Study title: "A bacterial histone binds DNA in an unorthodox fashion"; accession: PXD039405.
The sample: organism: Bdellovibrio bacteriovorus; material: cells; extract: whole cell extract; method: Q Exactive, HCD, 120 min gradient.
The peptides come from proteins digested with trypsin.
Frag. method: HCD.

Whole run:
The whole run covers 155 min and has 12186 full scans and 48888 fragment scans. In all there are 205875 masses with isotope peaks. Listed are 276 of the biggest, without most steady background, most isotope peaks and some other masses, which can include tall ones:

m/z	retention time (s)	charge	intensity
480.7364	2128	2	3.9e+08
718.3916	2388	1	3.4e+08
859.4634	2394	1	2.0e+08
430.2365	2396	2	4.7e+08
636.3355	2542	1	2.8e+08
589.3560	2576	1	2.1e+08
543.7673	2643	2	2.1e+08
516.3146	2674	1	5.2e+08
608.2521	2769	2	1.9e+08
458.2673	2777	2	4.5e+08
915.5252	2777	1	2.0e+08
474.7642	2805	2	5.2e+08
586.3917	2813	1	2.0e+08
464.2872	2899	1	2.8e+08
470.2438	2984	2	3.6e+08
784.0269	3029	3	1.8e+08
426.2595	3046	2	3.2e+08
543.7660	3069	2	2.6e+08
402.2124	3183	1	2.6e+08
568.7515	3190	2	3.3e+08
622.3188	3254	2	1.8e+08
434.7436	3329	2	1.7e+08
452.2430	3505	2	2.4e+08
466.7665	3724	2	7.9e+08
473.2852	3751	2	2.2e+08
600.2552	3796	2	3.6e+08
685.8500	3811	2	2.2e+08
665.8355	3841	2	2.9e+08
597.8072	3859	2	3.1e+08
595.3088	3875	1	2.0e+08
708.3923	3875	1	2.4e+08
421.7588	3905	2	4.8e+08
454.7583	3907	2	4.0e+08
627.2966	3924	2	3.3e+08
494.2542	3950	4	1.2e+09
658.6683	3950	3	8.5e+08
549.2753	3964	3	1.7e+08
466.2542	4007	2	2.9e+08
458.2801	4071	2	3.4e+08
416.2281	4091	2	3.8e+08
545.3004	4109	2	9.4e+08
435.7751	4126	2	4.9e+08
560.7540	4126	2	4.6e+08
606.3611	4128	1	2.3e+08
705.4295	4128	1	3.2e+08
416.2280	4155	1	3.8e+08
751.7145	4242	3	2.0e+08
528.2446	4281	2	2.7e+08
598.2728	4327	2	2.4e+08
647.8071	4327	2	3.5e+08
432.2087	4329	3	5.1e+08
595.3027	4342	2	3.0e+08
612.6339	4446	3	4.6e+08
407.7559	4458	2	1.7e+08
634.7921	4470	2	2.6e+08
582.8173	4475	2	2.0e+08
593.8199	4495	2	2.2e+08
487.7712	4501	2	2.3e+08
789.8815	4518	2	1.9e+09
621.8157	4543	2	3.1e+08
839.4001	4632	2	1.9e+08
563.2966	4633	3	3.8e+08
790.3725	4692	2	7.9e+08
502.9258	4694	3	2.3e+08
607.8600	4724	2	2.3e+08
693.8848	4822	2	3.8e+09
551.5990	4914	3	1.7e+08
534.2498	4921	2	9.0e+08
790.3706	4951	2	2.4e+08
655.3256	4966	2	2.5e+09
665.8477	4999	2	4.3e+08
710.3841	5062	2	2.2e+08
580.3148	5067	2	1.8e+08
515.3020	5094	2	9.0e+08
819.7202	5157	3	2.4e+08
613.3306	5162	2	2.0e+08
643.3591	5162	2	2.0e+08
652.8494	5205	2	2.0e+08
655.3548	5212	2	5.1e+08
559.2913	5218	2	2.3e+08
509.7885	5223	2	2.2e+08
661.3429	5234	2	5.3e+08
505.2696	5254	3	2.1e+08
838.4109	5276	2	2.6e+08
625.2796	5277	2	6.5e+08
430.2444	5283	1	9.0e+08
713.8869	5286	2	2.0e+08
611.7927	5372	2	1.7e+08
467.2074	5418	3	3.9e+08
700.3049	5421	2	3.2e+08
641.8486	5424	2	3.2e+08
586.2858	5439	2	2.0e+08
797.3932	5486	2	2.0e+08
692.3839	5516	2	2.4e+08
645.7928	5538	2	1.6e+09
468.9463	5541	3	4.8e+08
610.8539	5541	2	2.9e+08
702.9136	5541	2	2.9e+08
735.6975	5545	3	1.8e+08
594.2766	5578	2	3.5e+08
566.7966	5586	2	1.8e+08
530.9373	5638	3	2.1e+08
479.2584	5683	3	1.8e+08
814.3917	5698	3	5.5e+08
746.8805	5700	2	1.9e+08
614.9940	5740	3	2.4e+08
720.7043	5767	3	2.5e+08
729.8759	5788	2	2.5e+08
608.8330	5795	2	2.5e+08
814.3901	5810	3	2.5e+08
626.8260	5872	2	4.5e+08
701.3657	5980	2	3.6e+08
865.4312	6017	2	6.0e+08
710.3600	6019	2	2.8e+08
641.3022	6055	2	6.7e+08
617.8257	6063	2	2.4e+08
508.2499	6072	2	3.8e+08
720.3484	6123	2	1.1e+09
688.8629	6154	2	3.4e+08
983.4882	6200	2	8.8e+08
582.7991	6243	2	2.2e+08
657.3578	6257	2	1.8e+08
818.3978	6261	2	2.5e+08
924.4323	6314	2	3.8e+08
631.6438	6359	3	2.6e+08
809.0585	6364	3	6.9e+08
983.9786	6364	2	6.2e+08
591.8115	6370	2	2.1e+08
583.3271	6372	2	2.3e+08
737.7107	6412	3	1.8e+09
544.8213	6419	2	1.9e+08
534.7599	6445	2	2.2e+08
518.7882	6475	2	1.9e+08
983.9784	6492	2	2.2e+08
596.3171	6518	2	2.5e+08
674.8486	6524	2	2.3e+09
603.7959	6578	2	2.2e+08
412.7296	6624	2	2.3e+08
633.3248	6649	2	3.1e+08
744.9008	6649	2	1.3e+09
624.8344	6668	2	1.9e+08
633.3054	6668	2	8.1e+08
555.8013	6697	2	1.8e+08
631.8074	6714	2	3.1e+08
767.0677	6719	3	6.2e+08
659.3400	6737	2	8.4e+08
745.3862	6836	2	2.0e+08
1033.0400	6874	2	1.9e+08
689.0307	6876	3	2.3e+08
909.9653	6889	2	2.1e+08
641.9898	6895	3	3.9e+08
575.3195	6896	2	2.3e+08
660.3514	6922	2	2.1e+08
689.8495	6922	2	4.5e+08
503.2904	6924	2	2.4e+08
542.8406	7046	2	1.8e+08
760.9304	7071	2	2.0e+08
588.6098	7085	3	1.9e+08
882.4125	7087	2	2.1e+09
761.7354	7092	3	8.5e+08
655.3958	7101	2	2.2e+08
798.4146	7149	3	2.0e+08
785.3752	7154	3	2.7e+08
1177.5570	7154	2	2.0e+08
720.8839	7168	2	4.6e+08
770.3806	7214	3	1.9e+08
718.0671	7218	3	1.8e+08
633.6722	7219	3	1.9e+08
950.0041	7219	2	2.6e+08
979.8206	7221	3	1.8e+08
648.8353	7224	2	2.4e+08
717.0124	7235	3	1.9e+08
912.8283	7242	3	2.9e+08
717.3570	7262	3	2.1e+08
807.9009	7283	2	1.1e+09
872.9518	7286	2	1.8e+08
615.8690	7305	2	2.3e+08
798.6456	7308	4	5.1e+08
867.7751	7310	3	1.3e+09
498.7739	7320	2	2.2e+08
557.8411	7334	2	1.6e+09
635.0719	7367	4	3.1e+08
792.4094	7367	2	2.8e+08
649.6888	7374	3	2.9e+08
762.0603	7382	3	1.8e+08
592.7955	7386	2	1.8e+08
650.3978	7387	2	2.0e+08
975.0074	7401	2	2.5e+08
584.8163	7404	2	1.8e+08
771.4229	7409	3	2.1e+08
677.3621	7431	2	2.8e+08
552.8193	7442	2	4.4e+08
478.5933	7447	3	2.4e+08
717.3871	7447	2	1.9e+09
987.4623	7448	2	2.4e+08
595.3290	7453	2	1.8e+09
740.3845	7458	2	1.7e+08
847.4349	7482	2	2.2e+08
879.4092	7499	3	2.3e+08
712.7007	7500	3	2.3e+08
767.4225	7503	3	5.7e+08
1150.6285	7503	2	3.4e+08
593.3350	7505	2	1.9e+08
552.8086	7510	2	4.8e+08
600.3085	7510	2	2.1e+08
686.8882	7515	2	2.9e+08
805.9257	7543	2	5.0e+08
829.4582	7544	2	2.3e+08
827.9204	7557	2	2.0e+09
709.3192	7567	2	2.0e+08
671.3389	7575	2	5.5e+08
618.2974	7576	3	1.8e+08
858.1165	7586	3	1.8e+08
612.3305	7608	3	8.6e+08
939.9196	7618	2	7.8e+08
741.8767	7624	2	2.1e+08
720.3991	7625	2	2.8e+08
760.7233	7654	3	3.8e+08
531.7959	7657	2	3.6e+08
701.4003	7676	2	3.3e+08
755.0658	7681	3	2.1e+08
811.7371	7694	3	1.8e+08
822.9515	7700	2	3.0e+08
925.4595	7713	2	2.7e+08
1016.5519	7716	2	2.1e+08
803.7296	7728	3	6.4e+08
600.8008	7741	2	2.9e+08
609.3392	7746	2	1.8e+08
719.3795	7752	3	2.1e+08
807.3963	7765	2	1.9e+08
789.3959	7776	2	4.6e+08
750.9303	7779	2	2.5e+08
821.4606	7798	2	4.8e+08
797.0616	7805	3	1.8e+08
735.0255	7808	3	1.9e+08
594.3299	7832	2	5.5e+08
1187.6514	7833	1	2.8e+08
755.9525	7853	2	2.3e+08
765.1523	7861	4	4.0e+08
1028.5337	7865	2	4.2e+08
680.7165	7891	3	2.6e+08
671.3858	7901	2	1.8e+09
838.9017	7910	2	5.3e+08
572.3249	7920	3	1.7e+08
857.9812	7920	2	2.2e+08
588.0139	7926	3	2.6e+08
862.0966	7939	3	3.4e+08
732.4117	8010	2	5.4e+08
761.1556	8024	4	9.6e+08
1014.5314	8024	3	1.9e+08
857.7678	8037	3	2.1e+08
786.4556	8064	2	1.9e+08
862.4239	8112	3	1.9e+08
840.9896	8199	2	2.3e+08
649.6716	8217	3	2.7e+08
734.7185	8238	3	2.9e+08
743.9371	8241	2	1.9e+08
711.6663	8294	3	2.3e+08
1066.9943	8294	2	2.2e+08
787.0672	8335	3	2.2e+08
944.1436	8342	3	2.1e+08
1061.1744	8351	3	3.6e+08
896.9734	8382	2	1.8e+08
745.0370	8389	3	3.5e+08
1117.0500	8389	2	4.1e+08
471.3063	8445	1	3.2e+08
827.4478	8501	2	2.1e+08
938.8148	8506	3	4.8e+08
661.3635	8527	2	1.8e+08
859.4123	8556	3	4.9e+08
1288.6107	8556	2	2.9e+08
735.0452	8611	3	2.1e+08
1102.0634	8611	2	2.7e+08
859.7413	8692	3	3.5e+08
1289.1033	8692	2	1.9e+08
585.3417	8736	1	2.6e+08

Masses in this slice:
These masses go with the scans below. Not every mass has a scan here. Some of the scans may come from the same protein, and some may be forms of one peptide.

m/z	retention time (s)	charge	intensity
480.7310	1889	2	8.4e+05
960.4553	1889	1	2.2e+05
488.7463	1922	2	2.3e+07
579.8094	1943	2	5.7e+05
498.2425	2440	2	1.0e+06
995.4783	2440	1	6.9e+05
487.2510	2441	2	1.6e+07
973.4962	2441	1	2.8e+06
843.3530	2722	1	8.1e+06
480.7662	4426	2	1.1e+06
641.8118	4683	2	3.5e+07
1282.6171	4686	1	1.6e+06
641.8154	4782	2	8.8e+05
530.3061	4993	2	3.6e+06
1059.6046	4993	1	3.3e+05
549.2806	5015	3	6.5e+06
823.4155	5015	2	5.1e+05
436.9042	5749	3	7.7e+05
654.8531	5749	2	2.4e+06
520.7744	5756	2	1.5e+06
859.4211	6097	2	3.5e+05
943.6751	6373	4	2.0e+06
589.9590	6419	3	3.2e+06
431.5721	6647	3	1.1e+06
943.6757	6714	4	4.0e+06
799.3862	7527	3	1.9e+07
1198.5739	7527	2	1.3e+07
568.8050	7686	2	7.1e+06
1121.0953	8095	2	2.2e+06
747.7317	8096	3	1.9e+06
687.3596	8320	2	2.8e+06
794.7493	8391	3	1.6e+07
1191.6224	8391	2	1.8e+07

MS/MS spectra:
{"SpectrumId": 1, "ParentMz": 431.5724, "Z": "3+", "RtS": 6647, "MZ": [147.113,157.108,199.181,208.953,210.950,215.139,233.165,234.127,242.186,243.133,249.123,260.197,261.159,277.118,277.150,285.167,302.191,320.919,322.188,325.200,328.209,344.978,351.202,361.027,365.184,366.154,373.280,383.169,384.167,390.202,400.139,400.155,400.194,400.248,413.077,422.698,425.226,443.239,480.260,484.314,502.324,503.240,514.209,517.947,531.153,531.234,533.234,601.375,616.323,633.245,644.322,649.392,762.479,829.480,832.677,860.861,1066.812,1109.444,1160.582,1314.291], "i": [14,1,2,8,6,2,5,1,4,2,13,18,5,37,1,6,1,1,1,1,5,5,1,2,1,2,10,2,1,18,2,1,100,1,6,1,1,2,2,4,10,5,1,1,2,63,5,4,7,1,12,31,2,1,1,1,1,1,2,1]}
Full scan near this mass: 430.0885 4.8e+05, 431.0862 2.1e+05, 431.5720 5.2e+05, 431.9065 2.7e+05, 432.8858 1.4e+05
Peptide candidates:
1) RQDMIFEILK, secure, 99%
Source protein: Transcription termination factor Rho (rho, Q6MRL2)
Peak annotations: 147.113 (y1); 215.139 (int(EI-CO)); 233.165 (int(IF-CO)); 242.186 (y2-H2O); 243.133 (int(EI)); 249.123 (int(FE-CO)); 260.197 (y2); 261.159 (int(IF)); 277.118 (int(FE)); 285.167 (b2); 325.200 (y5 2+); 373.280 (y3); 383.169 (b3-NH3); 390.202 (int(IFE)); 400.194 (b3); 484.314 (y4-H2O); 502.324 (y4); 503.240 (a4); 514.209 (b4-NH3); 531.234 (b4); 616.323 (a5); 644.322 (b5); 649.392 (y5); 762.479 (y6)

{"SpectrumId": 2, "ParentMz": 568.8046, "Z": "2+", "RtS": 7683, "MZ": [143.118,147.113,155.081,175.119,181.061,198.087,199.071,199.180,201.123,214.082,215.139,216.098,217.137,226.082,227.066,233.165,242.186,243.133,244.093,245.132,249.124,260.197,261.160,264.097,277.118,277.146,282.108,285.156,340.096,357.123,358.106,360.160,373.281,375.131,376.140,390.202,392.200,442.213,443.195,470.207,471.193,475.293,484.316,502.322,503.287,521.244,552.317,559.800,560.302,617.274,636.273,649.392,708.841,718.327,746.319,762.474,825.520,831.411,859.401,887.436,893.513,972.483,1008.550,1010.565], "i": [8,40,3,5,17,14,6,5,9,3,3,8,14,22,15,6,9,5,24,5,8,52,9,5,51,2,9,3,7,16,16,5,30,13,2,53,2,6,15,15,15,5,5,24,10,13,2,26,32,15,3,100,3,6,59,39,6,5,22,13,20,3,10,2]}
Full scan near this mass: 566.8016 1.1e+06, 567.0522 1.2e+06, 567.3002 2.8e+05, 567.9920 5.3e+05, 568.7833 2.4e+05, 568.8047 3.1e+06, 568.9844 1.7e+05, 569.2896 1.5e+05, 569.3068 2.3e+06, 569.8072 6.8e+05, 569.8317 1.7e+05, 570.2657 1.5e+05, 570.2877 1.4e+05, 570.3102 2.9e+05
Against scan 1, the neutral mass is about 156.10 Da lighter. The peaks in common include scan 1's y1, y2, y3, y4, y5 and y6. Moved by the same mass: scan 1's b3 to 244.093 (b2 here), b4 to 375.131 (b3 here).
Peptide candidates:
1) QDMIFEILK, secure, 99%
Source protein: Transcription termination factor Rho (rho, Q6MRL2)
Peak annotations: 147.113 (y1); 215.139 (int(EI-CO)); 216.098 (a2); 217.137 (int(MI-CO)); 226.082 (b2-H2O); 227.066 (b2-NH3); 233.165 (int(IF-CO)); 242.186 (y2-H2O); 243.133 (int(EI)); 244.093 (b2); 245.132 (int(MI)); 249.124 (int(FE-CO)); 260.197 (y2); 261.160 (int(IF)); 277.118 (int(FE)); 357.123 (b3-H2O); 358.106 (b3-NH3); 360.160 (int(DMI)); 373.281 (y3); 375.131 (b3); 390.202 (int(IFE)); 392.200 (int(MIF)); 470.207 (b4-H2O); 471.193 (b4-NH3); 484.316 (y4-H2O); 502.322 (y4); 503.287 (int(IFEI)); 521.244 (int(MIFE)); 559.800 (precursor-H2O 2+); 560.302 (precursor-H2O 2+ 13C); 617.274 (b5-H2O); 649.392 (y5); 746.319 (b6-H2O); 762.474 (y6); 859.401 (b7-H2O); 893.513 (y7); 972.483 (b8-H2O); 1008.550 (y8)

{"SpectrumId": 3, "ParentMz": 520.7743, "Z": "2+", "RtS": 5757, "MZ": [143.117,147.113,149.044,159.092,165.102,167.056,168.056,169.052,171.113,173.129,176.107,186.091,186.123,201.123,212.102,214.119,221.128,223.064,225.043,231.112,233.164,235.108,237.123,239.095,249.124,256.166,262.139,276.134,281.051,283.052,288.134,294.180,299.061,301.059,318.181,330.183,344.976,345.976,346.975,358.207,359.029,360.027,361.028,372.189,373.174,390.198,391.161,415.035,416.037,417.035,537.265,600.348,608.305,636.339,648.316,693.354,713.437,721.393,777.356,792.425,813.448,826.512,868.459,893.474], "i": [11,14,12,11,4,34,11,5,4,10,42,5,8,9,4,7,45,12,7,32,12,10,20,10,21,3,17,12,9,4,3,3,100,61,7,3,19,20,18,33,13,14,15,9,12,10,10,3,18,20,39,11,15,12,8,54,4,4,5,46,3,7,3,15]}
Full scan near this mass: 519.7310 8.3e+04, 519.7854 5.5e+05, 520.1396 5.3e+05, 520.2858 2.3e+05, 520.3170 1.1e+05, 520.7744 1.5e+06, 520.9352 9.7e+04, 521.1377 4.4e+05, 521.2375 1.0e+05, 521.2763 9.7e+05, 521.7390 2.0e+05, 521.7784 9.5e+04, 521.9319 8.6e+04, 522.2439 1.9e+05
Peptide candidates:
1) FTVGVFQDK, secure, 99%
Source protein: Adenylate cyclase, putative (cyaB, Q6MRJ8)
Peak annotations: 147.113 (y1); 221.128 (a2); 231.112 (b2-H2O); 249.124 (b2); 256.166 (int(VGV)); 262.139 (y2); 330.183 (b3-H2O); 372.189 (y3-H2O); 373.174 (y3-NH3); 390.198 (y3); 391.161 (int(FQD)); 537.265 (y4); 636.339 (y5); 693.354 (y6); 792.425 (y7); 893.474 (y8)

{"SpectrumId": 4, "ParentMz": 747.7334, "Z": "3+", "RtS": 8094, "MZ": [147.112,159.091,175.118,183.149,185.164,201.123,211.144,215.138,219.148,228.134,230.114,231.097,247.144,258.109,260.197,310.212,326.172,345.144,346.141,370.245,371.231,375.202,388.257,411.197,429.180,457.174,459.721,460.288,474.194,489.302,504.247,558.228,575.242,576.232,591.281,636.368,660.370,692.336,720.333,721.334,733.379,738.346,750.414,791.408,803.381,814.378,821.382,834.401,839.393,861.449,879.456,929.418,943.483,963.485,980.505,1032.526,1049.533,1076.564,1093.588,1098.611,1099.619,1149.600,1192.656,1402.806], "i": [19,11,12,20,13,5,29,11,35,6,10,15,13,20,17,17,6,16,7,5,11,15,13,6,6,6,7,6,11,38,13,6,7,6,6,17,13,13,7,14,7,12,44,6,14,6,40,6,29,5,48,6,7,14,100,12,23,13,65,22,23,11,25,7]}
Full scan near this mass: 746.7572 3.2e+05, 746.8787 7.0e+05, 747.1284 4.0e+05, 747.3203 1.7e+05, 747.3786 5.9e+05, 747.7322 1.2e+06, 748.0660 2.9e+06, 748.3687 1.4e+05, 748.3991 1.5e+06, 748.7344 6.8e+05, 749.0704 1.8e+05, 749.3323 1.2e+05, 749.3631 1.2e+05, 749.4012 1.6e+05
Peptide candidates:
1) FVQESFTPLVITENFTQLK, secure, 99%
Source protein: Adenylate cyclase, putative (cyaB, Q6MRJ8)
Peak annotations: 147.112 (y1); 183.149 (int(PL-CO)); 211.144 (int(PL)); 215.138 (int(IT)); 219.148 (a2); 228.134 (int(VQ)); 230.114 (int(TQ)); 231.097 (int(TE)); 247.144 (b2); 258.109 (int(QE)); 260.197 (y2); 310.212 (int(PLV)); 370.245 (y3-H2O); 371.231 (y3-NH3); 375.202 (b3); 388.257 (y3); 489.302 (y4); 504.247 (b4); 591.281 (b5); 636.368 (y5); 720.333 (b6-H2O); 733.379 (y6-NH3); 738.346 (b6); 750.414 (y6); 821.382 (b7-H2O); 839.393 (b7); 861.449 (y7-H2O); 879.456 (y7); 963.485 (y8-NH3); 980.505 (y8); 1049.533 (b9); 1076.564 (y9-NH3); 1093.588 (y9); 1192.656 (y10); 1402.806 (y12)

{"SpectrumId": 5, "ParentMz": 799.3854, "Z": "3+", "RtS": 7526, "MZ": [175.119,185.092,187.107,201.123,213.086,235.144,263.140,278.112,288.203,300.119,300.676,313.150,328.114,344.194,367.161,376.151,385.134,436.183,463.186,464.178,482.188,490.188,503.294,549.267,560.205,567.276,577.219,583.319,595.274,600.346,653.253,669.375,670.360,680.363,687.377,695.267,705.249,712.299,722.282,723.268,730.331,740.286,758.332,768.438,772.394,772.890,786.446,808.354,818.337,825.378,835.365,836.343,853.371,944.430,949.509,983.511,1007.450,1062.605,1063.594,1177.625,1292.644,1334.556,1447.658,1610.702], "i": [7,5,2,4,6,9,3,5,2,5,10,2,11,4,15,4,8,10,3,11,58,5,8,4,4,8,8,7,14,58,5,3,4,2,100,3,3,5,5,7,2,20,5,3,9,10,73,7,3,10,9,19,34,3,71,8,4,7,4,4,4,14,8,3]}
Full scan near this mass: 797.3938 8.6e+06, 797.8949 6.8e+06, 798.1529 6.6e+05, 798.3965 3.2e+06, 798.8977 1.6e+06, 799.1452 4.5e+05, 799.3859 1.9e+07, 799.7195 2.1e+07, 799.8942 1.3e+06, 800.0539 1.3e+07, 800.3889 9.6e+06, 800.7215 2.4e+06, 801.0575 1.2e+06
Peptide candidates:
1) SPDYNYLPGPDDIYVSPSQIR, secure, 99%
Source protein: Transcription termination factor Rho (rho, Q6MRL2)
Peak annotations: 175.119 (y1); 185.092 (b2); 187.107 (int(VS)); 213.086 (int(PD)); 235.144 (int(YV-CO)); 263.140 (int(YV)); 278.112 (int(YN)); 288.203 (y2); 300.119 (b3); 300.676 (y5 2+); 313.150 (int(PSQ)); 328.114 (int(PDD)); 344.194 (y6 2+); 367.161 (int(PGPD)); 376.151 (int(PDY)); 385.134 (int(GPDD)); 463.186 (b4); 482.188 (int(PGPDD)); 503.294 (y4); 560.205 (b5-NH3); 577.219 (b5); 583.319 (y5-NH3); 595.274 (int(PGPDDI)); 600.346 (y5); 653.253 (int(PDYNY)); 669.375 (y6-H2O); 670.360 (y6-NH3); 687.377 (y6); 712.299 (a6); 722.282 (b6-H2O); 723.268 (b6-NH3); 740.286 (b6); 768.438 (y7-H2O); 772.394 (y14 2+); 772.890 (y14 2+ 13C); 786.446 (y7); 825.378 (a7); 835.365 (b7-H2O); 836.343 (b7-NH3); 853.371 (b7); 949.509 (y8); 1007.450 (b9); 1062.605 (y9); 1177.625 (y10); 1292.644 (y11); 1334.556 (b12); 1610.702 (b14)

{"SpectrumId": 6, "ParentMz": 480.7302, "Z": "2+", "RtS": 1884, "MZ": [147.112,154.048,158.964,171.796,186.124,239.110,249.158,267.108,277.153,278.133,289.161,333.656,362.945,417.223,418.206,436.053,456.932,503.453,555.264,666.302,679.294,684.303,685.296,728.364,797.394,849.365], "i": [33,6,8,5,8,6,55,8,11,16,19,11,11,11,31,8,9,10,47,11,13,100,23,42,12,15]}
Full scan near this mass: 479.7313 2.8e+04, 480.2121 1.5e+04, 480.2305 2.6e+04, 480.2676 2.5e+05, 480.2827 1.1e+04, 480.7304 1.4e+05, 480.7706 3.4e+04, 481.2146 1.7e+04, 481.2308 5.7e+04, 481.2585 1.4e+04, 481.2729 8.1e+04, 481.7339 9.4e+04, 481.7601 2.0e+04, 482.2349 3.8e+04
Peptide candidates:
1) YLEHENR, secure, 99%
Source protein: Adenylate cyclase, putative (cyaB, Q6MRJ8)
Peak annotations: 249.158 (a2); 267.108 (int(EH)); 277.153 (b2); 278.133 (y4 2+); 289.161 (y2); 333.656 (y5-H2O 2+); 418.206 (y3); 555.264 (y4); 666.302 (y5-H2O); 684.303 (y5); 797.394 (y6)

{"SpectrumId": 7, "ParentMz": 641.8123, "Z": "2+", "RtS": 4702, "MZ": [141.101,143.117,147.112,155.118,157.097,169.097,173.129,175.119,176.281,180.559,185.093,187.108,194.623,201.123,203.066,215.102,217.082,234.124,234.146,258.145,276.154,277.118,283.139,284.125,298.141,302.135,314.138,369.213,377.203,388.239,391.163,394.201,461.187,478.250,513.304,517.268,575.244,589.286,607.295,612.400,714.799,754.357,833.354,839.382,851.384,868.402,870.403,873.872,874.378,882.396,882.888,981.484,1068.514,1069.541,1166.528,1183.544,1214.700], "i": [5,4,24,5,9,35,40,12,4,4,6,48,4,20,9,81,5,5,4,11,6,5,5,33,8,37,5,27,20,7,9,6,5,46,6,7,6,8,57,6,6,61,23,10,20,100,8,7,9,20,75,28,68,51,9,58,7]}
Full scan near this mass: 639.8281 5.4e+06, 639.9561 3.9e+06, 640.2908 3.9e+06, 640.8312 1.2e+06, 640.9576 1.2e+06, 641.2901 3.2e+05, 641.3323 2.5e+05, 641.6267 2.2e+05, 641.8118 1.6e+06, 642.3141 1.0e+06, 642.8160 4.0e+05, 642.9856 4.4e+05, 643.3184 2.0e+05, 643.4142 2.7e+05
Peptide candidates:
1) VDSLNFETTEK, secure, 99%
Source protein: Transcription termination factor Rho (rho, Q6MRL2)
Peak annotations: 147.112 (y1); 173.129 (int(SL-CO)); 187.108 (a2); 201.123 (int(SL)); 203.066 (int(DS)); 215.102 (b2); 258.145 (y2-H2O); 276.154 (y2); 277.118 (int(FE)); 284.125 (b3-H2O); 302.135 (b3); 377.203 (y3); 461.187 (int(ETTE)); 478.250 (y4); 589.286 (y5-H2O); 607.295 (y5); 754.357 (y6); 851.384 (y7-NH3); 868.402 (y7); 981.484 (y8); 1068.514 (y9); 1166.528 (y10-NH3); 1183.544 (y10)

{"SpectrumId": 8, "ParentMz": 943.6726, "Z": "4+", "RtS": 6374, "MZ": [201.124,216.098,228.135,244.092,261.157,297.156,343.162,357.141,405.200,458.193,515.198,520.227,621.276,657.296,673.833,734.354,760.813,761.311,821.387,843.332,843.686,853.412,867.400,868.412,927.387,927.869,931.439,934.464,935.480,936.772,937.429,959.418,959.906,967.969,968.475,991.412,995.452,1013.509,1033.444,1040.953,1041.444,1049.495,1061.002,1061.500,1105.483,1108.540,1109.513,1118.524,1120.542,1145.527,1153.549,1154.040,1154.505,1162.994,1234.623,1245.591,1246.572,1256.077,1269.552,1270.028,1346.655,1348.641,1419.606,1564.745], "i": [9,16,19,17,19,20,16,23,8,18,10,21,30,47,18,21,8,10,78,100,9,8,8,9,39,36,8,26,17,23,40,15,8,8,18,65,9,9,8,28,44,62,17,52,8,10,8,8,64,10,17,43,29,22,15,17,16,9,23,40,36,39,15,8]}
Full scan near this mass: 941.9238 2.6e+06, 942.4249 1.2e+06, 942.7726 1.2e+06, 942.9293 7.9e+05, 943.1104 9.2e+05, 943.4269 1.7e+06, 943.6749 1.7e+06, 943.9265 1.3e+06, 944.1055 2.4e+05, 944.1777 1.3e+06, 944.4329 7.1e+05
Peptide candidates:
1) GRDEAQPMGDDAHSAM[+15.9949]PAQVQ[+0.9840]DVDLADISLTDEEK, uncertain, 55%
2) GRDEAQPM[+15.9949]GDDAHSAMPAQVQ[+0.9840]DVDLADISLTDEEK, outside chance, 35%
The peaks do not settle the modification site.
Source protein: Transcription termination factor Rho (rho, Q6MRL2)
Peak annotations under the best match: 201.124 (int(IS)); 228.135 (int(QV)); 297.156 (int(AQP)); 405.200 (y3); 458.193 (b4); 520.227 (y4); 621.276 (y5); 657.296 (b6); 734.354 (y6); 760.813 (b15-H2O 2+); 761.311 (b15-NH3 2+); 821.387 (y7); 843.332 (b16 2+); 867.400 (y24 3+); 927.387 (b18 2+); 934.464 (y8); 991.412 (b19 2+); 1040.953 (b20 2+); 1049.495 (y9); 1105.483 (b21 2+); 1120.542 (y10); 1162.994 (b22 2+); 1256.077 (y23-H2O 2+); 1270.028 (b24 2+); 1348.641 (y12); 1419.606 (b27 2+)

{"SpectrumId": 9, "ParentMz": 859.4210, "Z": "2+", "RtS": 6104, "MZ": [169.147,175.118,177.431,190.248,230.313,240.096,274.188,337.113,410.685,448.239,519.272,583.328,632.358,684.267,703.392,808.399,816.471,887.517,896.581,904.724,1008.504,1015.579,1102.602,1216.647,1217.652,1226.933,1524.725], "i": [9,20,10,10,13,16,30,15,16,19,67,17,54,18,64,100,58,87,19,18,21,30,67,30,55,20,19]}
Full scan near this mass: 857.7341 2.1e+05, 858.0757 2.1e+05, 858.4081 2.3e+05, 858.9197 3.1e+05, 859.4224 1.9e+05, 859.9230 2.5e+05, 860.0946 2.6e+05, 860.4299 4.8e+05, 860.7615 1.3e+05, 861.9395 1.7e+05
Peptide candidates:
1) EDQQNSQALALAC[+57.0215]LR picked at isotope +1, secure, 98%
Source protein: Adenylate cyclase, putative (cyaB, Q6MRJ8)
Peak annotations: 175.118 (y1); 448.239 (y3); 519.272 (y4); 632.358 (y5); 684.267 (b6-H2O); 703.392 (y6); 816.471 (y7); 887.517 (y8); 1015.579 (y9); 1102.602 (y10); 1216.647 (y11); 1217.652 (y11 13C); 1524.725 (b14-H2O)

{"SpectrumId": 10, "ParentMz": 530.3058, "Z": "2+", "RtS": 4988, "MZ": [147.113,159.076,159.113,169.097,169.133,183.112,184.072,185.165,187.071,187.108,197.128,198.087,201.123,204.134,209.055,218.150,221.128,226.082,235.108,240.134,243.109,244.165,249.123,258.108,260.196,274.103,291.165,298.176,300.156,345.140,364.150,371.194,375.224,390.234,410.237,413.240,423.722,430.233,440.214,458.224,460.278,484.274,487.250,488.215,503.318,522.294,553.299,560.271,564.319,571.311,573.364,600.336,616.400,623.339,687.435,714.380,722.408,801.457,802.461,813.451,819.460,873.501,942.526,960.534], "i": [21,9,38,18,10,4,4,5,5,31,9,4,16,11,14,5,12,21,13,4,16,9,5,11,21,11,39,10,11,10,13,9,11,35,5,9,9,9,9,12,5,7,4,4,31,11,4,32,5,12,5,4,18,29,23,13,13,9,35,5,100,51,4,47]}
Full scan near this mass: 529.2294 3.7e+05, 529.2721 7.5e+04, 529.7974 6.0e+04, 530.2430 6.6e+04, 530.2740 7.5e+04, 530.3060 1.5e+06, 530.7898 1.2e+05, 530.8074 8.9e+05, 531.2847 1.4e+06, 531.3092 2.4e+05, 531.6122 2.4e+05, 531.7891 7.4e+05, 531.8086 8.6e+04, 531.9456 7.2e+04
Peptide candidates:
1) VSADALLVSGK, secure, 99%
Source protein: Adenylate cyclase, putative (cyaB, Q6MRJ8)
Peak annotations: 147.113 (y1); 159.076 (int(SA)); 159.113 (a2); 169.097 (b2-H2O); 187.071 (int(AD)); 187.108 (b2); 204.134 (y2); 240.134 (b3-H2O); 258.108 (int(ADA)); 274.103 (int(SAD)); 291.165 (y3); 300.156 (int(DAL)); 345.140 (int(SADA)); 371.194 (int(ADAL)); 390.234 (y4); 413.240 (int(DALL)); 503.318 (y5); 616.400 (y6); 687.435 (y7); 802.461 (y8); 873.501 (y9); 942.526 (y10-H2O); 960.534 (y10)
Further peaks fit a co-eluting peptide: NQPVTFDLK (2+), giving 243.109 (b2); 260.196 (y2); 375.224 (y3); 522.294 (y4); 623.339 (y5); 722.408 (y6); 819.460 (y7)

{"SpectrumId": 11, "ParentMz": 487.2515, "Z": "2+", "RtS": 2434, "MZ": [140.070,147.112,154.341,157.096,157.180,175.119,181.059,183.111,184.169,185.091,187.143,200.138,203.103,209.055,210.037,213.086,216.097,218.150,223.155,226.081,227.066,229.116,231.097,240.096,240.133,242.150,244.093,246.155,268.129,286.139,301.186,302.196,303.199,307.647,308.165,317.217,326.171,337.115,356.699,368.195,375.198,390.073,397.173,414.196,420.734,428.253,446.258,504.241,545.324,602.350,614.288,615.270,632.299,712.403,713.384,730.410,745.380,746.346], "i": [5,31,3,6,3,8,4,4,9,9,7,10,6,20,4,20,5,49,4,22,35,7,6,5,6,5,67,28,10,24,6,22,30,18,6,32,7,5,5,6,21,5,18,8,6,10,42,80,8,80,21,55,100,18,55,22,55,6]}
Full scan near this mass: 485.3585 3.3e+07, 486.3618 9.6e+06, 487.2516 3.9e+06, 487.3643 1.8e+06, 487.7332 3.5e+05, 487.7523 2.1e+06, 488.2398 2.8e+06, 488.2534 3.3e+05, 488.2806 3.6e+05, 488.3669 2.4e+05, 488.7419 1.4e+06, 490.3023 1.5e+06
Peptide candidates:
1) DQQGVEVAK, secure, 99%
Source protein: Transcription termination factor Rho (rho, Q6MRL2)
Peak annotations: 147.112 (y1); 157.096 (int(GV)); 200.138 (y2-H2O); 216.097 (a2); 218.150 (y2); 226.081 (b2-H2O); 227.066 (b2-NH3); 229.116 (int(VE)); 244.093 (b2); 268.129 (int(GVE-H2O)); 286.139 (int(GVE)); 317.217 (y3); 356.699 (y7-H2O 2+); 414.196 (int(QGVE)); 420.734 (y8-H2O 2+); 428.253 (y4-H2O); 446.258 (y4); 545.324 (y5); 602.350 (y6); 712.403 (y7-H2O); 713.384 (y7-NH3); 730.410 (y7)

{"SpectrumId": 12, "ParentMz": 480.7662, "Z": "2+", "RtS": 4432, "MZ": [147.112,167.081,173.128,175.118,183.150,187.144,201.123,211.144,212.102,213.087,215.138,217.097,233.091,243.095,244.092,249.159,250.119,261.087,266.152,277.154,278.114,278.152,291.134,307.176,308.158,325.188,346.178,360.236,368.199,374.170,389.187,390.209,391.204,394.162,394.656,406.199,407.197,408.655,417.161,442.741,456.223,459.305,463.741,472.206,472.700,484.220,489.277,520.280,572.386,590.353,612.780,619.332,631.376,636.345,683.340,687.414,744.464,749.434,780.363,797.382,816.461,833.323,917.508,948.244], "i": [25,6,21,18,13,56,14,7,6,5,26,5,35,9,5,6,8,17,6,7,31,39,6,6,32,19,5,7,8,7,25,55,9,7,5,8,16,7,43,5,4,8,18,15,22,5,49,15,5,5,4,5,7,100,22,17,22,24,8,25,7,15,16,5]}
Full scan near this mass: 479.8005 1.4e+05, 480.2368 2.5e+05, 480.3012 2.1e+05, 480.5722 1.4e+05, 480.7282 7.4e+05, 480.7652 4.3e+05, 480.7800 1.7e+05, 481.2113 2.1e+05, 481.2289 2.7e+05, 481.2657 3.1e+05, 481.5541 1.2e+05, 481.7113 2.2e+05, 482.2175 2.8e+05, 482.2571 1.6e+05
Peptide candidates:
1) NPLFVASGR, secure, 99%
Source protein: Adenylate cyclase, putative (cyaB, Q6MRJ8)
Peak annotations: 175.118 (y1); 212.102 (b2); 307.176 (b3-H2O); 308.158 (b3-NH3); 325.188 (b3); 390.209 (y4); 489.277 (y5); 636.345 (y6); 749.434 (y7)
Further peaks fit a co-eluting peptide: YNYIEMK (2+), giving 147.112 (y1); 278.114 (b2); 278.152 (y2); 407.197 (y3); 520.280 (y4); 683.340 (y5); 797.382 (y6)

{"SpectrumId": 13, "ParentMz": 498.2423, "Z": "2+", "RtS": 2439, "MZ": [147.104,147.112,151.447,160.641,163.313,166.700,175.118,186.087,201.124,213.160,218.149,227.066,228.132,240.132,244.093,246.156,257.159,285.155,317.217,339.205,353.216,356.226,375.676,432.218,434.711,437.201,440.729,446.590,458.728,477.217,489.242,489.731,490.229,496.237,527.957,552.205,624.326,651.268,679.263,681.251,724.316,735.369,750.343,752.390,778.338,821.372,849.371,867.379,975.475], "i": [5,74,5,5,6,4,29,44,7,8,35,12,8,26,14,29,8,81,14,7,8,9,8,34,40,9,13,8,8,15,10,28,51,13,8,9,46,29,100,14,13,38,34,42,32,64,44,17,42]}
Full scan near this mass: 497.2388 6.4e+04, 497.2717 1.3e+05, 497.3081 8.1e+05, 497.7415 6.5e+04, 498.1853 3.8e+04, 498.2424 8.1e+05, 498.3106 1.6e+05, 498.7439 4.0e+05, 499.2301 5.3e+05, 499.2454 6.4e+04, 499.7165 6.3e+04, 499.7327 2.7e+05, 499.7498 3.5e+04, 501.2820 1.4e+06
Relative to scan 11, the neutral mass is about 21.98 Da heavier. The peaks in common include that scan's b2, y1, y2 and y3. Moved by the same mass: scan 11's y6 to 624.326, y7 to 752.390.
Peptide candidates:
1) DQQGVEVAK, carrying a sodium ion in place of a proton (+21.982 Da) at an undetermined site, probable, 90%
Source protein: Transcription termination factor Rho (rho, Q6MRL2)
Peak annotations: 147.112 (y1); 186.087 (int(QG)); 201.124 (y2-NH3); 218.149 (y2); 227.066 (b2-NH3); 244.093 (b2); 285.155 (int(QGV)); 317.217 (y3); 432.218 (y8-NH3 2+); 440.729 (y8 2+); 489.242 (precursor-H2O 2+); 489.731 (precursor-NH3 2+); 624.326 (y6); 651.268 (a6); 679.263 (b6); 735.369 (y7-NH3); 752.390 (y7); 778.338 (b7); 821.372 (a8); 849.371 (b8)

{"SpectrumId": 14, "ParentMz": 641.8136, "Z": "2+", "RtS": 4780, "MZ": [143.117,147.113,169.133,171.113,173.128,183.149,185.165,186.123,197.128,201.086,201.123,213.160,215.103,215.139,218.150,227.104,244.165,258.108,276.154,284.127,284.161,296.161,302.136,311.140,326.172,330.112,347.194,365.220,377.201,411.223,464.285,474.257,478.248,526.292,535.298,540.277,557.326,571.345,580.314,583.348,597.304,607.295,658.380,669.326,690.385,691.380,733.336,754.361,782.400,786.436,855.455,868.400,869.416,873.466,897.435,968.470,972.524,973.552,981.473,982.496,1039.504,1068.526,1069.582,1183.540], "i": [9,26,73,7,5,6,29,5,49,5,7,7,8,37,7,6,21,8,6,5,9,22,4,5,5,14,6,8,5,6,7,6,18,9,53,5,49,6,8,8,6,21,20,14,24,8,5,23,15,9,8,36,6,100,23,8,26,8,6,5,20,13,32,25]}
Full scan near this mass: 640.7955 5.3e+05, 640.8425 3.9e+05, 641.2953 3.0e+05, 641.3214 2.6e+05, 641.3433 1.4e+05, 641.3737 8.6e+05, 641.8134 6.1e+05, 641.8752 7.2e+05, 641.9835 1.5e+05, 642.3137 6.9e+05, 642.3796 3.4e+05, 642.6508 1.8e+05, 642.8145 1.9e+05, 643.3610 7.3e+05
The same precursor as scan 7. Shared peaks include scan 7's y3, y4, y5, y6, y7, y8, y9 and y10.
Peptide candidates:
1) VDSLNFETTEK, secure, 99%
Source protein: Transcription termination factor Rho (rho, Q6MRL2)
Peak annotations: 147.113 (y1); 215.103 (b2); 276.154 (y2); 284.127 (b3-H2O); 302.136 (b3); 377.201 (y3); 478.248 (y4); 607.295 (y5); 754.361 (y6); 868.400 (y7); 981.473 (y8); 1068.526 (y9); 1183.540 (y10)
Further peaks fit a co-eluting peptide: VLPVSQTPLAEK (2+), giving 213.160 (b2); 347.194 (y3); 557.326 (y5); 658.380 (y6); 786.436 (y7); 873.466 (y8); 1069.582 (y10)

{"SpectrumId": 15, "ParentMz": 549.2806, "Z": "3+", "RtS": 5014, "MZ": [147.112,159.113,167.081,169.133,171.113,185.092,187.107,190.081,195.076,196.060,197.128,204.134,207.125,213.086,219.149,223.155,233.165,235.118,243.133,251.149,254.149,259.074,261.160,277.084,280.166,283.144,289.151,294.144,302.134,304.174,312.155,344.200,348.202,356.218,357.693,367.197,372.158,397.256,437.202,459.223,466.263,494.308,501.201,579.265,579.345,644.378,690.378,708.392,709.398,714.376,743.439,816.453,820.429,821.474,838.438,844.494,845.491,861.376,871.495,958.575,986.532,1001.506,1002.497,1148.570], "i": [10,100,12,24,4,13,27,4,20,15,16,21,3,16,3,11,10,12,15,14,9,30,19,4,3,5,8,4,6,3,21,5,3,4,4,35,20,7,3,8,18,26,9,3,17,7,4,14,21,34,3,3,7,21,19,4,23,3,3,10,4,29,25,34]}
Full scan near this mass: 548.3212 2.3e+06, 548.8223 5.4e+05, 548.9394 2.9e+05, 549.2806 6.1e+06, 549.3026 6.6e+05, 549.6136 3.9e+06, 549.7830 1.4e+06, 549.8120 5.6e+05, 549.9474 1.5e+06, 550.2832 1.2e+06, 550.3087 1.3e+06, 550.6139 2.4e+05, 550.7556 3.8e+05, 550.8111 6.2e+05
Peptide candidates:
1) SVDPVFYETNPHLK, secure, 99%
Source protein: Adenylate cyclase, putative (cyaB, Q6MRJ8)
Peak annotations: 147.112 (y1); 159.113 (a2); 187.107 (b2); 302.134 (b3); 312.155 (int(VDP)); 348.202 (int(PHL)); 397.256 (y3); 459.223 (int(DPVF)); 494.308 (y4); 709.398 (y6); 820.429 (y7-H2O); 838.438 (y7); 1001.506 (y8); 1148.570 (y9)

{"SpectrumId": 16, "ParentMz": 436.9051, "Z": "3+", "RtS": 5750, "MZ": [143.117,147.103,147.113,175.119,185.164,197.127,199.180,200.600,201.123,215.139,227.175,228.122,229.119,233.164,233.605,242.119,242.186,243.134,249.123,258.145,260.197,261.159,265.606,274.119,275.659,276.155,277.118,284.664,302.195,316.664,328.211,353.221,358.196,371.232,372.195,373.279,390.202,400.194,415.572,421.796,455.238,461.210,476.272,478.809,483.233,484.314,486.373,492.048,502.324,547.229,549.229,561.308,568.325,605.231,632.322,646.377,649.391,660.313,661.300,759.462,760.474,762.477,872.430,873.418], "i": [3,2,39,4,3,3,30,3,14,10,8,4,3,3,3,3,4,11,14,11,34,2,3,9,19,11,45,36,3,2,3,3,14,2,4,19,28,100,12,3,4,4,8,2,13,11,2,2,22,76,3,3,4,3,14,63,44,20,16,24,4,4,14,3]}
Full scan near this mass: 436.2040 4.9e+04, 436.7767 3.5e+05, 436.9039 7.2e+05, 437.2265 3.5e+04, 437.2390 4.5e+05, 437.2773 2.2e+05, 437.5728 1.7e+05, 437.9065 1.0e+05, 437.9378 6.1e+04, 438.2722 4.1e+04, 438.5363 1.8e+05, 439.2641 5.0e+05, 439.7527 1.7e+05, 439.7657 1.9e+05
Relative to scan 1, the neutral mass is about 16.00 Da heavier. The peaks in common include that scan's b3, y1, y2, y3, y4, y5 and y6. Shifted by that mass: that scan's b4 to 547.229, b5 to 660.313.
Peptide candidates:
1) RQDM[+15.9949]IFEILK, secure, 99%
Source protein: Transcription termination factor Rho (rho, Q6MRL2)
Peak annotations: 147.113 (y1); 199.180 (int(IL-CO)); 200.600 (b3 2+); 215.139 (int(EI-CO)); 227.175 (int(IL)); 233.164 (int(IF-CO)); 242.186 (y2-H2O); 243.134 (int(EI)); 249.123 (int(FE-CO)); 260.197 (y2); 261.159 (int(IF)); 265.606 (b4-NH3 2+); 274.119 (b4 2+); 277.118 (int(FE)); 372.195 (a3); 373.279 (y3); 390.202 (int(IFE)); 400.194 (b3); 415.572 (precursor-CH4SO 3+); 483.233 (b4-CH4SO); 484.314 (y4-H2O); 502.324 (y4); 547.229 (b4); 632.322 (a5); 649.391 (y5); 660.313 (b5); 762.477 (y6); 872.430 (b7-CH4SO)

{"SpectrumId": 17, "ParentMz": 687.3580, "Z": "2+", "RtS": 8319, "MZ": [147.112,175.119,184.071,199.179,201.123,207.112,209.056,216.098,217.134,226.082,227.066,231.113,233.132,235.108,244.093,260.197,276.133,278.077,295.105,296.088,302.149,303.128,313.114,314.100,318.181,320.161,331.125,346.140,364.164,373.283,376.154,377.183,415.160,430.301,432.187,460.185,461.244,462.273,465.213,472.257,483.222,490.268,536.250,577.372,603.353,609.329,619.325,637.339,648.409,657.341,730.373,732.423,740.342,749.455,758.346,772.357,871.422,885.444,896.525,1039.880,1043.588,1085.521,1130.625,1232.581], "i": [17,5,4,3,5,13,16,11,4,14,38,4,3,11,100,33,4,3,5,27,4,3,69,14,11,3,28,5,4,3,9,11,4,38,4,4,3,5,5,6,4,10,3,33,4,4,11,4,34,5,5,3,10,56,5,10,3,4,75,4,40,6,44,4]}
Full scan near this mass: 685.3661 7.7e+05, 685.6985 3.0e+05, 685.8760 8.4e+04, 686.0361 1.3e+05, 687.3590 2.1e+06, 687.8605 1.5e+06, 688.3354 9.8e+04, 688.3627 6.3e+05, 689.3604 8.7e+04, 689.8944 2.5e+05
Peptide candidates:
1) DQSFFTAFGILK, secure, 99%
Source protein: Adenylate cyclase, putative (cyaB, Q6MRJ8)
Peak annotations: 147.112 (y1); 207.112 (int(SF-CO)); 216.098 (a2); 226.082 (b2-H2O); 227.066 (b2-NH3); 235.108 (int(SF)); 244.093 (b2); 260.197 (y2); 276.133 (int(AFG)); 302.149 (int(FTA-H2O)); 303.128 (a3); 313.114 (b3-H2O); 314.100 (b3-NH3); 318.181 (int(FGI)); 320.161 (int(FTA)); 331.125 (b3); 373.283 (y3); 377.183 (int(TAFG)); 430.301 (y4); 460.185 (b4-H2O); 483.222 (int(SFFT)); 577.372 (y5); 648.409 (y6); 732.423 (y7-NH3); 749.455 (y7); 896.525 (y8); 1043.588 (y9); 1130.625 (y10)

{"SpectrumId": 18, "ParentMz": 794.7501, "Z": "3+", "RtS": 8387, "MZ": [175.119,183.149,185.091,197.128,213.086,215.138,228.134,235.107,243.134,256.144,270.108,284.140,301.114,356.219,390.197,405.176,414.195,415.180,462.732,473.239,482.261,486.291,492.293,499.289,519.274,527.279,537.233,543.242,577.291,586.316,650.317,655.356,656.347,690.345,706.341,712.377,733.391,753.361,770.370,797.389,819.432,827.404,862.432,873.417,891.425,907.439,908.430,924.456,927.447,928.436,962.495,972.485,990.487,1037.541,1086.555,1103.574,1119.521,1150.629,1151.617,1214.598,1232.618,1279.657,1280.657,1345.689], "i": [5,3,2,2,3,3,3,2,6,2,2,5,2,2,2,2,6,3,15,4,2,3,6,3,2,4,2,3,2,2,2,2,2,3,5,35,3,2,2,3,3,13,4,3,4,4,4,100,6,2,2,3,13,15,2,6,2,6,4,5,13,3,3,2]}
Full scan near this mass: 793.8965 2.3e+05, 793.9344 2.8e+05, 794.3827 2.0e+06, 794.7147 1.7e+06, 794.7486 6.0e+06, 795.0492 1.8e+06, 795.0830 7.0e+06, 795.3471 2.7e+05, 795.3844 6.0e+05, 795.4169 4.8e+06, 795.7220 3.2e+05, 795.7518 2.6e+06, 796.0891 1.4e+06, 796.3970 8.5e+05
Peptide candidates:
1) LGQDIYGSGVLEILPDGYGFLR, secure, 99%
Source protein: Transcription termination factor Rho (rho, Q6MRL2)
Peak annotations: 175.119 (y1); 185.091 (int(PD-CO)); 213.086 (int(PD)); 215.138 (int(LE-CO)); 243.134 (int(LE)); 270.108 (int(PDG)); 301.114 (int(GQD)); 356.219 (int(LEI)); 414.195 (b4); 462.732 (y8 2+); 492.293 (y4); 499.289 (a5); 519.274 (y9 2+); 527.279 (b5); 655.356 (y5); 690.345 (b6); 712.377 (y6); 827.404 (y7); 873.417 (b9-H2O); 891.425 (b9); 924.456 (y8); 962.495 (a10); 972.485 (b10-H2O); 990.487 (b10); 1037.541 (y9); 1086.555 (b11-NH3); 1103.574 (b11); 1150.629 (y10); 1214.598 (b12-H2O); 1232.618 (b12); 1279.657 (y11); 1280.657 (y11 13C); 1345.689 (b13)

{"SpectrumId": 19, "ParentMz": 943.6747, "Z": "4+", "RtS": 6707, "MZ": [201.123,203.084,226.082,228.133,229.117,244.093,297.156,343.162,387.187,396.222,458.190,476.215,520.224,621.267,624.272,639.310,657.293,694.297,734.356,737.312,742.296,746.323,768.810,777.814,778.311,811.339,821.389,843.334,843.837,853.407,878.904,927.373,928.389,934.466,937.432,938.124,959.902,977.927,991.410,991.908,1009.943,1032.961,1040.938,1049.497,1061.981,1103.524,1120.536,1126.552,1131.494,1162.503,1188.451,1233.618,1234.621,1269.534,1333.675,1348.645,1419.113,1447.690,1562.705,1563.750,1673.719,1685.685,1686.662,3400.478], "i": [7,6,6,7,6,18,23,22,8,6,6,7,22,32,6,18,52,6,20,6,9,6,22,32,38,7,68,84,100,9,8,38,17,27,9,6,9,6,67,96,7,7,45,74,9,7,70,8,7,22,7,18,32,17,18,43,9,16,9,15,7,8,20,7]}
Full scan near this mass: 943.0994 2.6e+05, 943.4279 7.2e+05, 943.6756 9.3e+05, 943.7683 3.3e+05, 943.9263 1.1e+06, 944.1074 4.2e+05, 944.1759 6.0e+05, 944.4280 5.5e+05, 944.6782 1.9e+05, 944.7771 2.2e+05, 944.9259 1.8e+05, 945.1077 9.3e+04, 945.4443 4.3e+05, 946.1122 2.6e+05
Peptide candidates:
1) GRDEAQPM[+15.9949]GDDAHSAMPAQVQDVDLADISLTDEEK picked at isotope +1, secure, 98%
Source protein: Transcription termination factor Rho (rho, Q6MRL2)
Peak annotations: 201.123 (int(IS)); 203.084 (int(AM)); 228.133 (int(QV)); 229.117 (int(DL)); 244.093 (int(QD)); 297.156 (int(AQP)); 343.162 (int(VQD)); 387.187 (y3-H2O); 396.222 (int(PAQV)); 458.190 (int(QDVD)); 520.224 (y4); 621.267 (y5); 639.310 (int(PAQVQD)); 657.293 (b6); 694.297 (b20 3+); 734.356 (y6); 742.296 (b14 2+); 768.810 (b15-H2O 2+); 777.814 (b15 2+); 778.311 (b15 2+ 13C); 821.389 (y7); 843.334 (b16 2+); 843.837 (b16 2+ 13C); 927.373 (b18 2+); 934.466 (y8); 991.410 (b19 2+); 991.908 (b19 2+ 13C); 1040.938 (b20 2+); 1049.497 (y9); 1120.536 (y10); 1188.451 (b11); 1233.618 (y11); 1234.621 (y11 13C); 1269.534 (b24 2+); 1348.645 (y12); 1419.113 (b27 2+)

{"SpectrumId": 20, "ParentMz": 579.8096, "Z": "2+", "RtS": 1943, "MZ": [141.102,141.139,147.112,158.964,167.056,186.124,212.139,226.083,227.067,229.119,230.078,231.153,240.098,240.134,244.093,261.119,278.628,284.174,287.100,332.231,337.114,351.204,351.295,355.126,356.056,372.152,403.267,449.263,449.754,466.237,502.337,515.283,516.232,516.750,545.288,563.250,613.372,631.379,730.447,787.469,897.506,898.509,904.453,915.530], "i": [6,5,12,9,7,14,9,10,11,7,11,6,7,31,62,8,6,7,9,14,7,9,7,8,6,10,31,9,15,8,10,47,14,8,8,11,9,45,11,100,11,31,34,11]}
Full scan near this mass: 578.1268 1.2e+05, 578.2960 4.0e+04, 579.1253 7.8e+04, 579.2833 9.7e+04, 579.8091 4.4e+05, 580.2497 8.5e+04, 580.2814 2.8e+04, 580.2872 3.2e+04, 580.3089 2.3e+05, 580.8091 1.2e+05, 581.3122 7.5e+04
Relative to scan 11, this peptide measures about 185.12 Da heavier. Shared peaks include scan 11's b2 and y1. Moved by the same mass: that scan's y2 to 403.267 (y3 here), y3 to 502.337 (y4 here), y4 to 631.379 (y5 here), y5 to 730.447 (y6 here), y6 to 787.469 (y7 here).
Peptide candidates:
1) DQQGVEVAK[+57.0215]K, probable, 85%
Source protein: Transcription termination factor Rho (rho, Q6MRL2)
Peak annotations: 147.112 (y1); 226.083 (b2-H2O); 227.067 (b2-NH3); 229.119 (int(VE)); 244.093 (b2); 332.231 (y2); 355.126 (b3-NH3); 372.152 (b3); 403.267 (y3); 449.263 (y8-H2O 2+); 449.754 (y8-NH3 2+); 502.337 (y4); 613.372 (y5-H2O); 631.379 (y5); 730.447 (y6); 787.469 (y7); 898.509 (y8-NH3); 915.530 (y8)

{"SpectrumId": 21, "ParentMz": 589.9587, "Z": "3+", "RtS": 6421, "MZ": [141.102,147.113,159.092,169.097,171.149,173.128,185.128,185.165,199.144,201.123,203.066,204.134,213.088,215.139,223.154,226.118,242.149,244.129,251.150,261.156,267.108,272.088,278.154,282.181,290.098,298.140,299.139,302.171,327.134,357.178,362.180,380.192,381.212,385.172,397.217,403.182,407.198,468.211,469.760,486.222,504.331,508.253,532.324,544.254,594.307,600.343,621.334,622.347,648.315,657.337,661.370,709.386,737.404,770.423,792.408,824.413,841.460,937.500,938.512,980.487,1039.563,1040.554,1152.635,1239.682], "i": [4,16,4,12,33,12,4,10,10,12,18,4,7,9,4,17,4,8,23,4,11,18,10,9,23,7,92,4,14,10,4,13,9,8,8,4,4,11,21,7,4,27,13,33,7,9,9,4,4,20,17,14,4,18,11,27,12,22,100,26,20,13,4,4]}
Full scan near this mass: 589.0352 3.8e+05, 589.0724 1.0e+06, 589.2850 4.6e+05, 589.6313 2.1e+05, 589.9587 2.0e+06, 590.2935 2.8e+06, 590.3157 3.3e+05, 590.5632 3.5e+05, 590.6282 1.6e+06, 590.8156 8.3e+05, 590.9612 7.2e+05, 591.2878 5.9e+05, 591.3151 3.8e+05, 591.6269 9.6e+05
Peptide candidates:
1) YYSDSLTPAILHEMK, secure, 99%
Source protein: Adenylate cyclase, putative (cyaB, Q6MRJ8)
Peak annotations: 147.113 (y1); 272.088 (int(SDS-H2O)); 278.154 (y2); 282.181 (int(PAI)); 290.098 (int(SDS)); 299.139 (a2); 302.171 (int(SLT)); 327.134 (b2); 362.180 (int(LHE-H2O)); 380.192 (int(LHE)); 403.182 (int(SDSL)); 407.198 (y3); 469.760 (y8 2+); 532.324 (int(PAILH)); 544.254 (y4); 657.337 (y5); 661.370 (int(PAILHE)); 770.423 (y6); 841.460 (y7); 938.512 (y8); 1039.563 (y9); 1152.635 (y10); 1239.682 (y11)

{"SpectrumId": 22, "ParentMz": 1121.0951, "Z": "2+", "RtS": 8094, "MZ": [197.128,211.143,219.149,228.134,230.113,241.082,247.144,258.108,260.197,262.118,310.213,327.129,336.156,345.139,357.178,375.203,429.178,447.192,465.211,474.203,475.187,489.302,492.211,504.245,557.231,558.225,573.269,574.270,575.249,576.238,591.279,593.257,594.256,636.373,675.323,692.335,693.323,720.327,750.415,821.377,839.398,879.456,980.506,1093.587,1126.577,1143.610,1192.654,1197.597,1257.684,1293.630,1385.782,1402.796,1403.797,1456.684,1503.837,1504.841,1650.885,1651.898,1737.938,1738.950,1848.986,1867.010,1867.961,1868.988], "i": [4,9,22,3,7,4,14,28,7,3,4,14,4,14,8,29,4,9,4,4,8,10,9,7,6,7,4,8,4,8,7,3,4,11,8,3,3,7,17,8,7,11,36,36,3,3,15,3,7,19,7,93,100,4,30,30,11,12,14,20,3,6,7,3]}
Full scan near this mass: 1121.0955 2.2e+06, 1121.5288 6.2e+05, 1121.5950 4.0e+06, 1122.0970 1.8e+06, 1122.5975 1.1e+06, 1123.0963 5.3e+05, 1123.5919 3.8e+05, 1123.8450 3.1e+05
Same neutral mass as scan 4, at another charge and at about the same time. The peaks in common include that scan's y4, y5, y6, y7, y8, y9, y10 and y12.
Peptide candidates:
1) FVQESFTPLVITENFTQLK, secure, 99%
Source protein: Adenylate cyclase, putative (cyaB, Q6MRJ8)
Peak annotations: 211.143 (int(PL)); 219.149 (a2); 228.134 (int(VQ)); 230.113 (int(TQ)); 247.144 (b2); 258.108 (int(QE)); 260.197 (y2); 262.118 (int(NF)); 310.213 (int(PLV)); 327.129 (int(QES-H2O)); 336.156 (int(SFT)); 345.139 (int(QES)); 357.178 (int(VQE)); 375.203 (b3); 489.302 (y4); 492.211 (int(QESF)); 504.245 (b4); 573.269 (b5-H2O); 591.279 (b5); 636.373 (y5); 720.327 (b6-H2O); 750.415 (y6); 821.377 (b7-H2O); 839.398 (b7); 879.456 (y7); 980.506 (y8); 1093.587 (y9); 1192.654 (y10); 1385.782 (y12-NH3); 1402.796 (y12); 1403.797 (y12 13C); 1503.837 (y13); 1504.841 (y13 13C); 1737.938 (y15); 1738.950 (y15 13C); 1848.986 (y16-H2O)

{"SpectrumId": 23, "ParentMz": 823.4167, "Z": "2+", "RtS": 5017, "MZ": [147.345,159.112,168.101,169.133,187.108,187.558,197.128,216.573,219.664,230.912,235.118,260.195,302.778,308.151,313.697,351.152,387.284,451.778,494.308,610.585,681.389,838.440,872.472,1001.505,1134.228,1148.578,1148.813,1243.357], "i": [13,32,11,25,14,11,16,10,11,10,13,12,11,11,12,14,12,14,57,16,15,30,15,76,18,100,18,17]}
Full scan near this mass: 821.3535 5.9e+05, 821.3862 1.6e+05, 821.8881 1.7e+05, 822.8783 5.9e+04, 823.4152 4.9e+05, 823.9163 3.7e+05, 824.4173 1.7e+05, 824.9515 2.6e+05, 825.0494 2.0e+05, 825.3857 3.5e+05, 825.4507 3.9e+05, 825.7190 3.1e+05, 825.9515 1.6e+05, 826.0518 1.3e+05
Same neutral mass as scan 15, in a different charge state and at about the same time. Recurring here: that scan's b2, y4, y7, y8 and y9.
Peptide candidates:
1) SVDPVFYETNPHLK, probable, 90%
Source protein: Adenylate cyclase, putative (cyaB, Q6MRJ8)
Peak annotations: 159.112 (a2); 169.133 (int(PV-CO)); 187.108 (b2); 197.128 (int(PV)); 235.118 (int(PH)); 260.195 (y2); 494.308 (y4); 838.440 (y7); 1001.505 (y8); 1148.578 (y9)

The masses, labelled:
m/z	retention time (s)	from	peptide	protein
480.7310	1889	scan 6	YLEHENR	cyaB
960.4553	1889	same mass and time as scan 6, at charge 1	YLEHENR	cyaB
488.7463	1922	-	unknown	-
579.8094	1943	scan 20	DQQGVEVAK[+57.0215]K	rho
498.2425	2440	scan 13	DQQGVEVAK, carrying a sodium ion in place of a proton (+21.982 Da) at an undetermined site	rho
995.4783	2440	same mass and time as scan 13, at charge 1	DQQGVEVAK plus a sodium ion in place of a proton (+21.982 Da), site not determined	rho
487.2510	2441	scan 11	DQQGVEVAK	rho
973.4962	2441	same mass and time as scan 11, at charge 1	DQQGVEVAK	rho
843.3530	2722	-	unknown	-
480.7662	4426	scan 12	NPLFVASGR	cyaB
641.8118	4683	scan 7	VDSLNFETTEK	rho
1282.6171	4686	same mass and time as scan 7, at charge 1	VDSLNFETTEK	rho
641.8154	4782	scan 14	VDSLNFETTEK	rho
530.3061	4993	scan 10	VSADALLVSGK	cyaB
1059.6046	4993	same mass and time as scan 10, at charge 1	VSADALLVSGK	cyaB
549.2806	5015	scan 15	SVDPVFYETNPHLK	cyaB
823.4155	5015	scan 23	SVDPVFYETNPHLK	cyaB
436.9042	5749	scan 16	RQDM[+15.9949]IFEILK	rho
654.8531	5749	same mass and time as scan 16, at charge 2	RQDM[+15.9949]IFEILK	rho
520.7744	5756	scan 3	FTVGVFQDK	cyaB
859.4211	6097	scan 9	EDQQNSQALALAC[+57.0215]LR picked at isotope +1	cyaB
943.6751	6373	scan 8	GRDEAQPMGDDAHSAM[+15.9949]PAQVQ[+0.9840]DVDLADISLTDEEK (site uncertain)	rho
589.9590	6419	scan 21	YYSDSLTPAILHEMK	cyaB
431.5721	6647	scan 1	RQDMIFEILK	rho
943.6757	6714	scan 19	GRDEAQPM[+15.9949]GDDAHSAMPAQVQDVDLADISLTDEEK picked at isotope +1	rho
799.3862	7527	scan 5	SPDYNYLPGPDDIYVSPSQIR	rho
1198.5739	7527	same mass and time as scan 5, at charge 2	SPDYNYLPGPDDIYVSPSQIR	rho
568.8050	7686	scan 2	QDMIFEILK	rho
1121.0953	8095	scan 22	FVQESFTPLVITENFTQLK	cyaB
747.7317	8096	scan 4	FVQESFTPLVITENFTQLK	cyaB
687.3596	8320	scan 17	DQSFFTAFGILK	cyaB
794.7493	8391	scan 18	LGQDIYGSGVLEILPDGYGFLR	rho
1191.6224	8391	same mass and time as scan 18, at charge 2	LGQDIYGSGVLEILPDGYGFLR	rho

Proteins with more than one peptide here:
- Scans 1, 2, 5, 7, 8, 11, 13, 14, 16, 18, 19 and 20: 8 peptides of Transcription termination factor Rho (rho, Q6MRL2). These scans cover residues 6-15, 128-162, 195-204, 209-251 and 280-290 of its 581 residues.
- Scans 3, 4, 6, 9, 10, 12, 15, 17, 21, 22 and 23: 9 peptides of Adenylate cyclase, putative (cyaB, Q6MRJ8). These scans cover residues 52-70, 134-142, 220-241, 310-324, 468-479, 579-589, 608-616 and 628-641 of its 649 residues.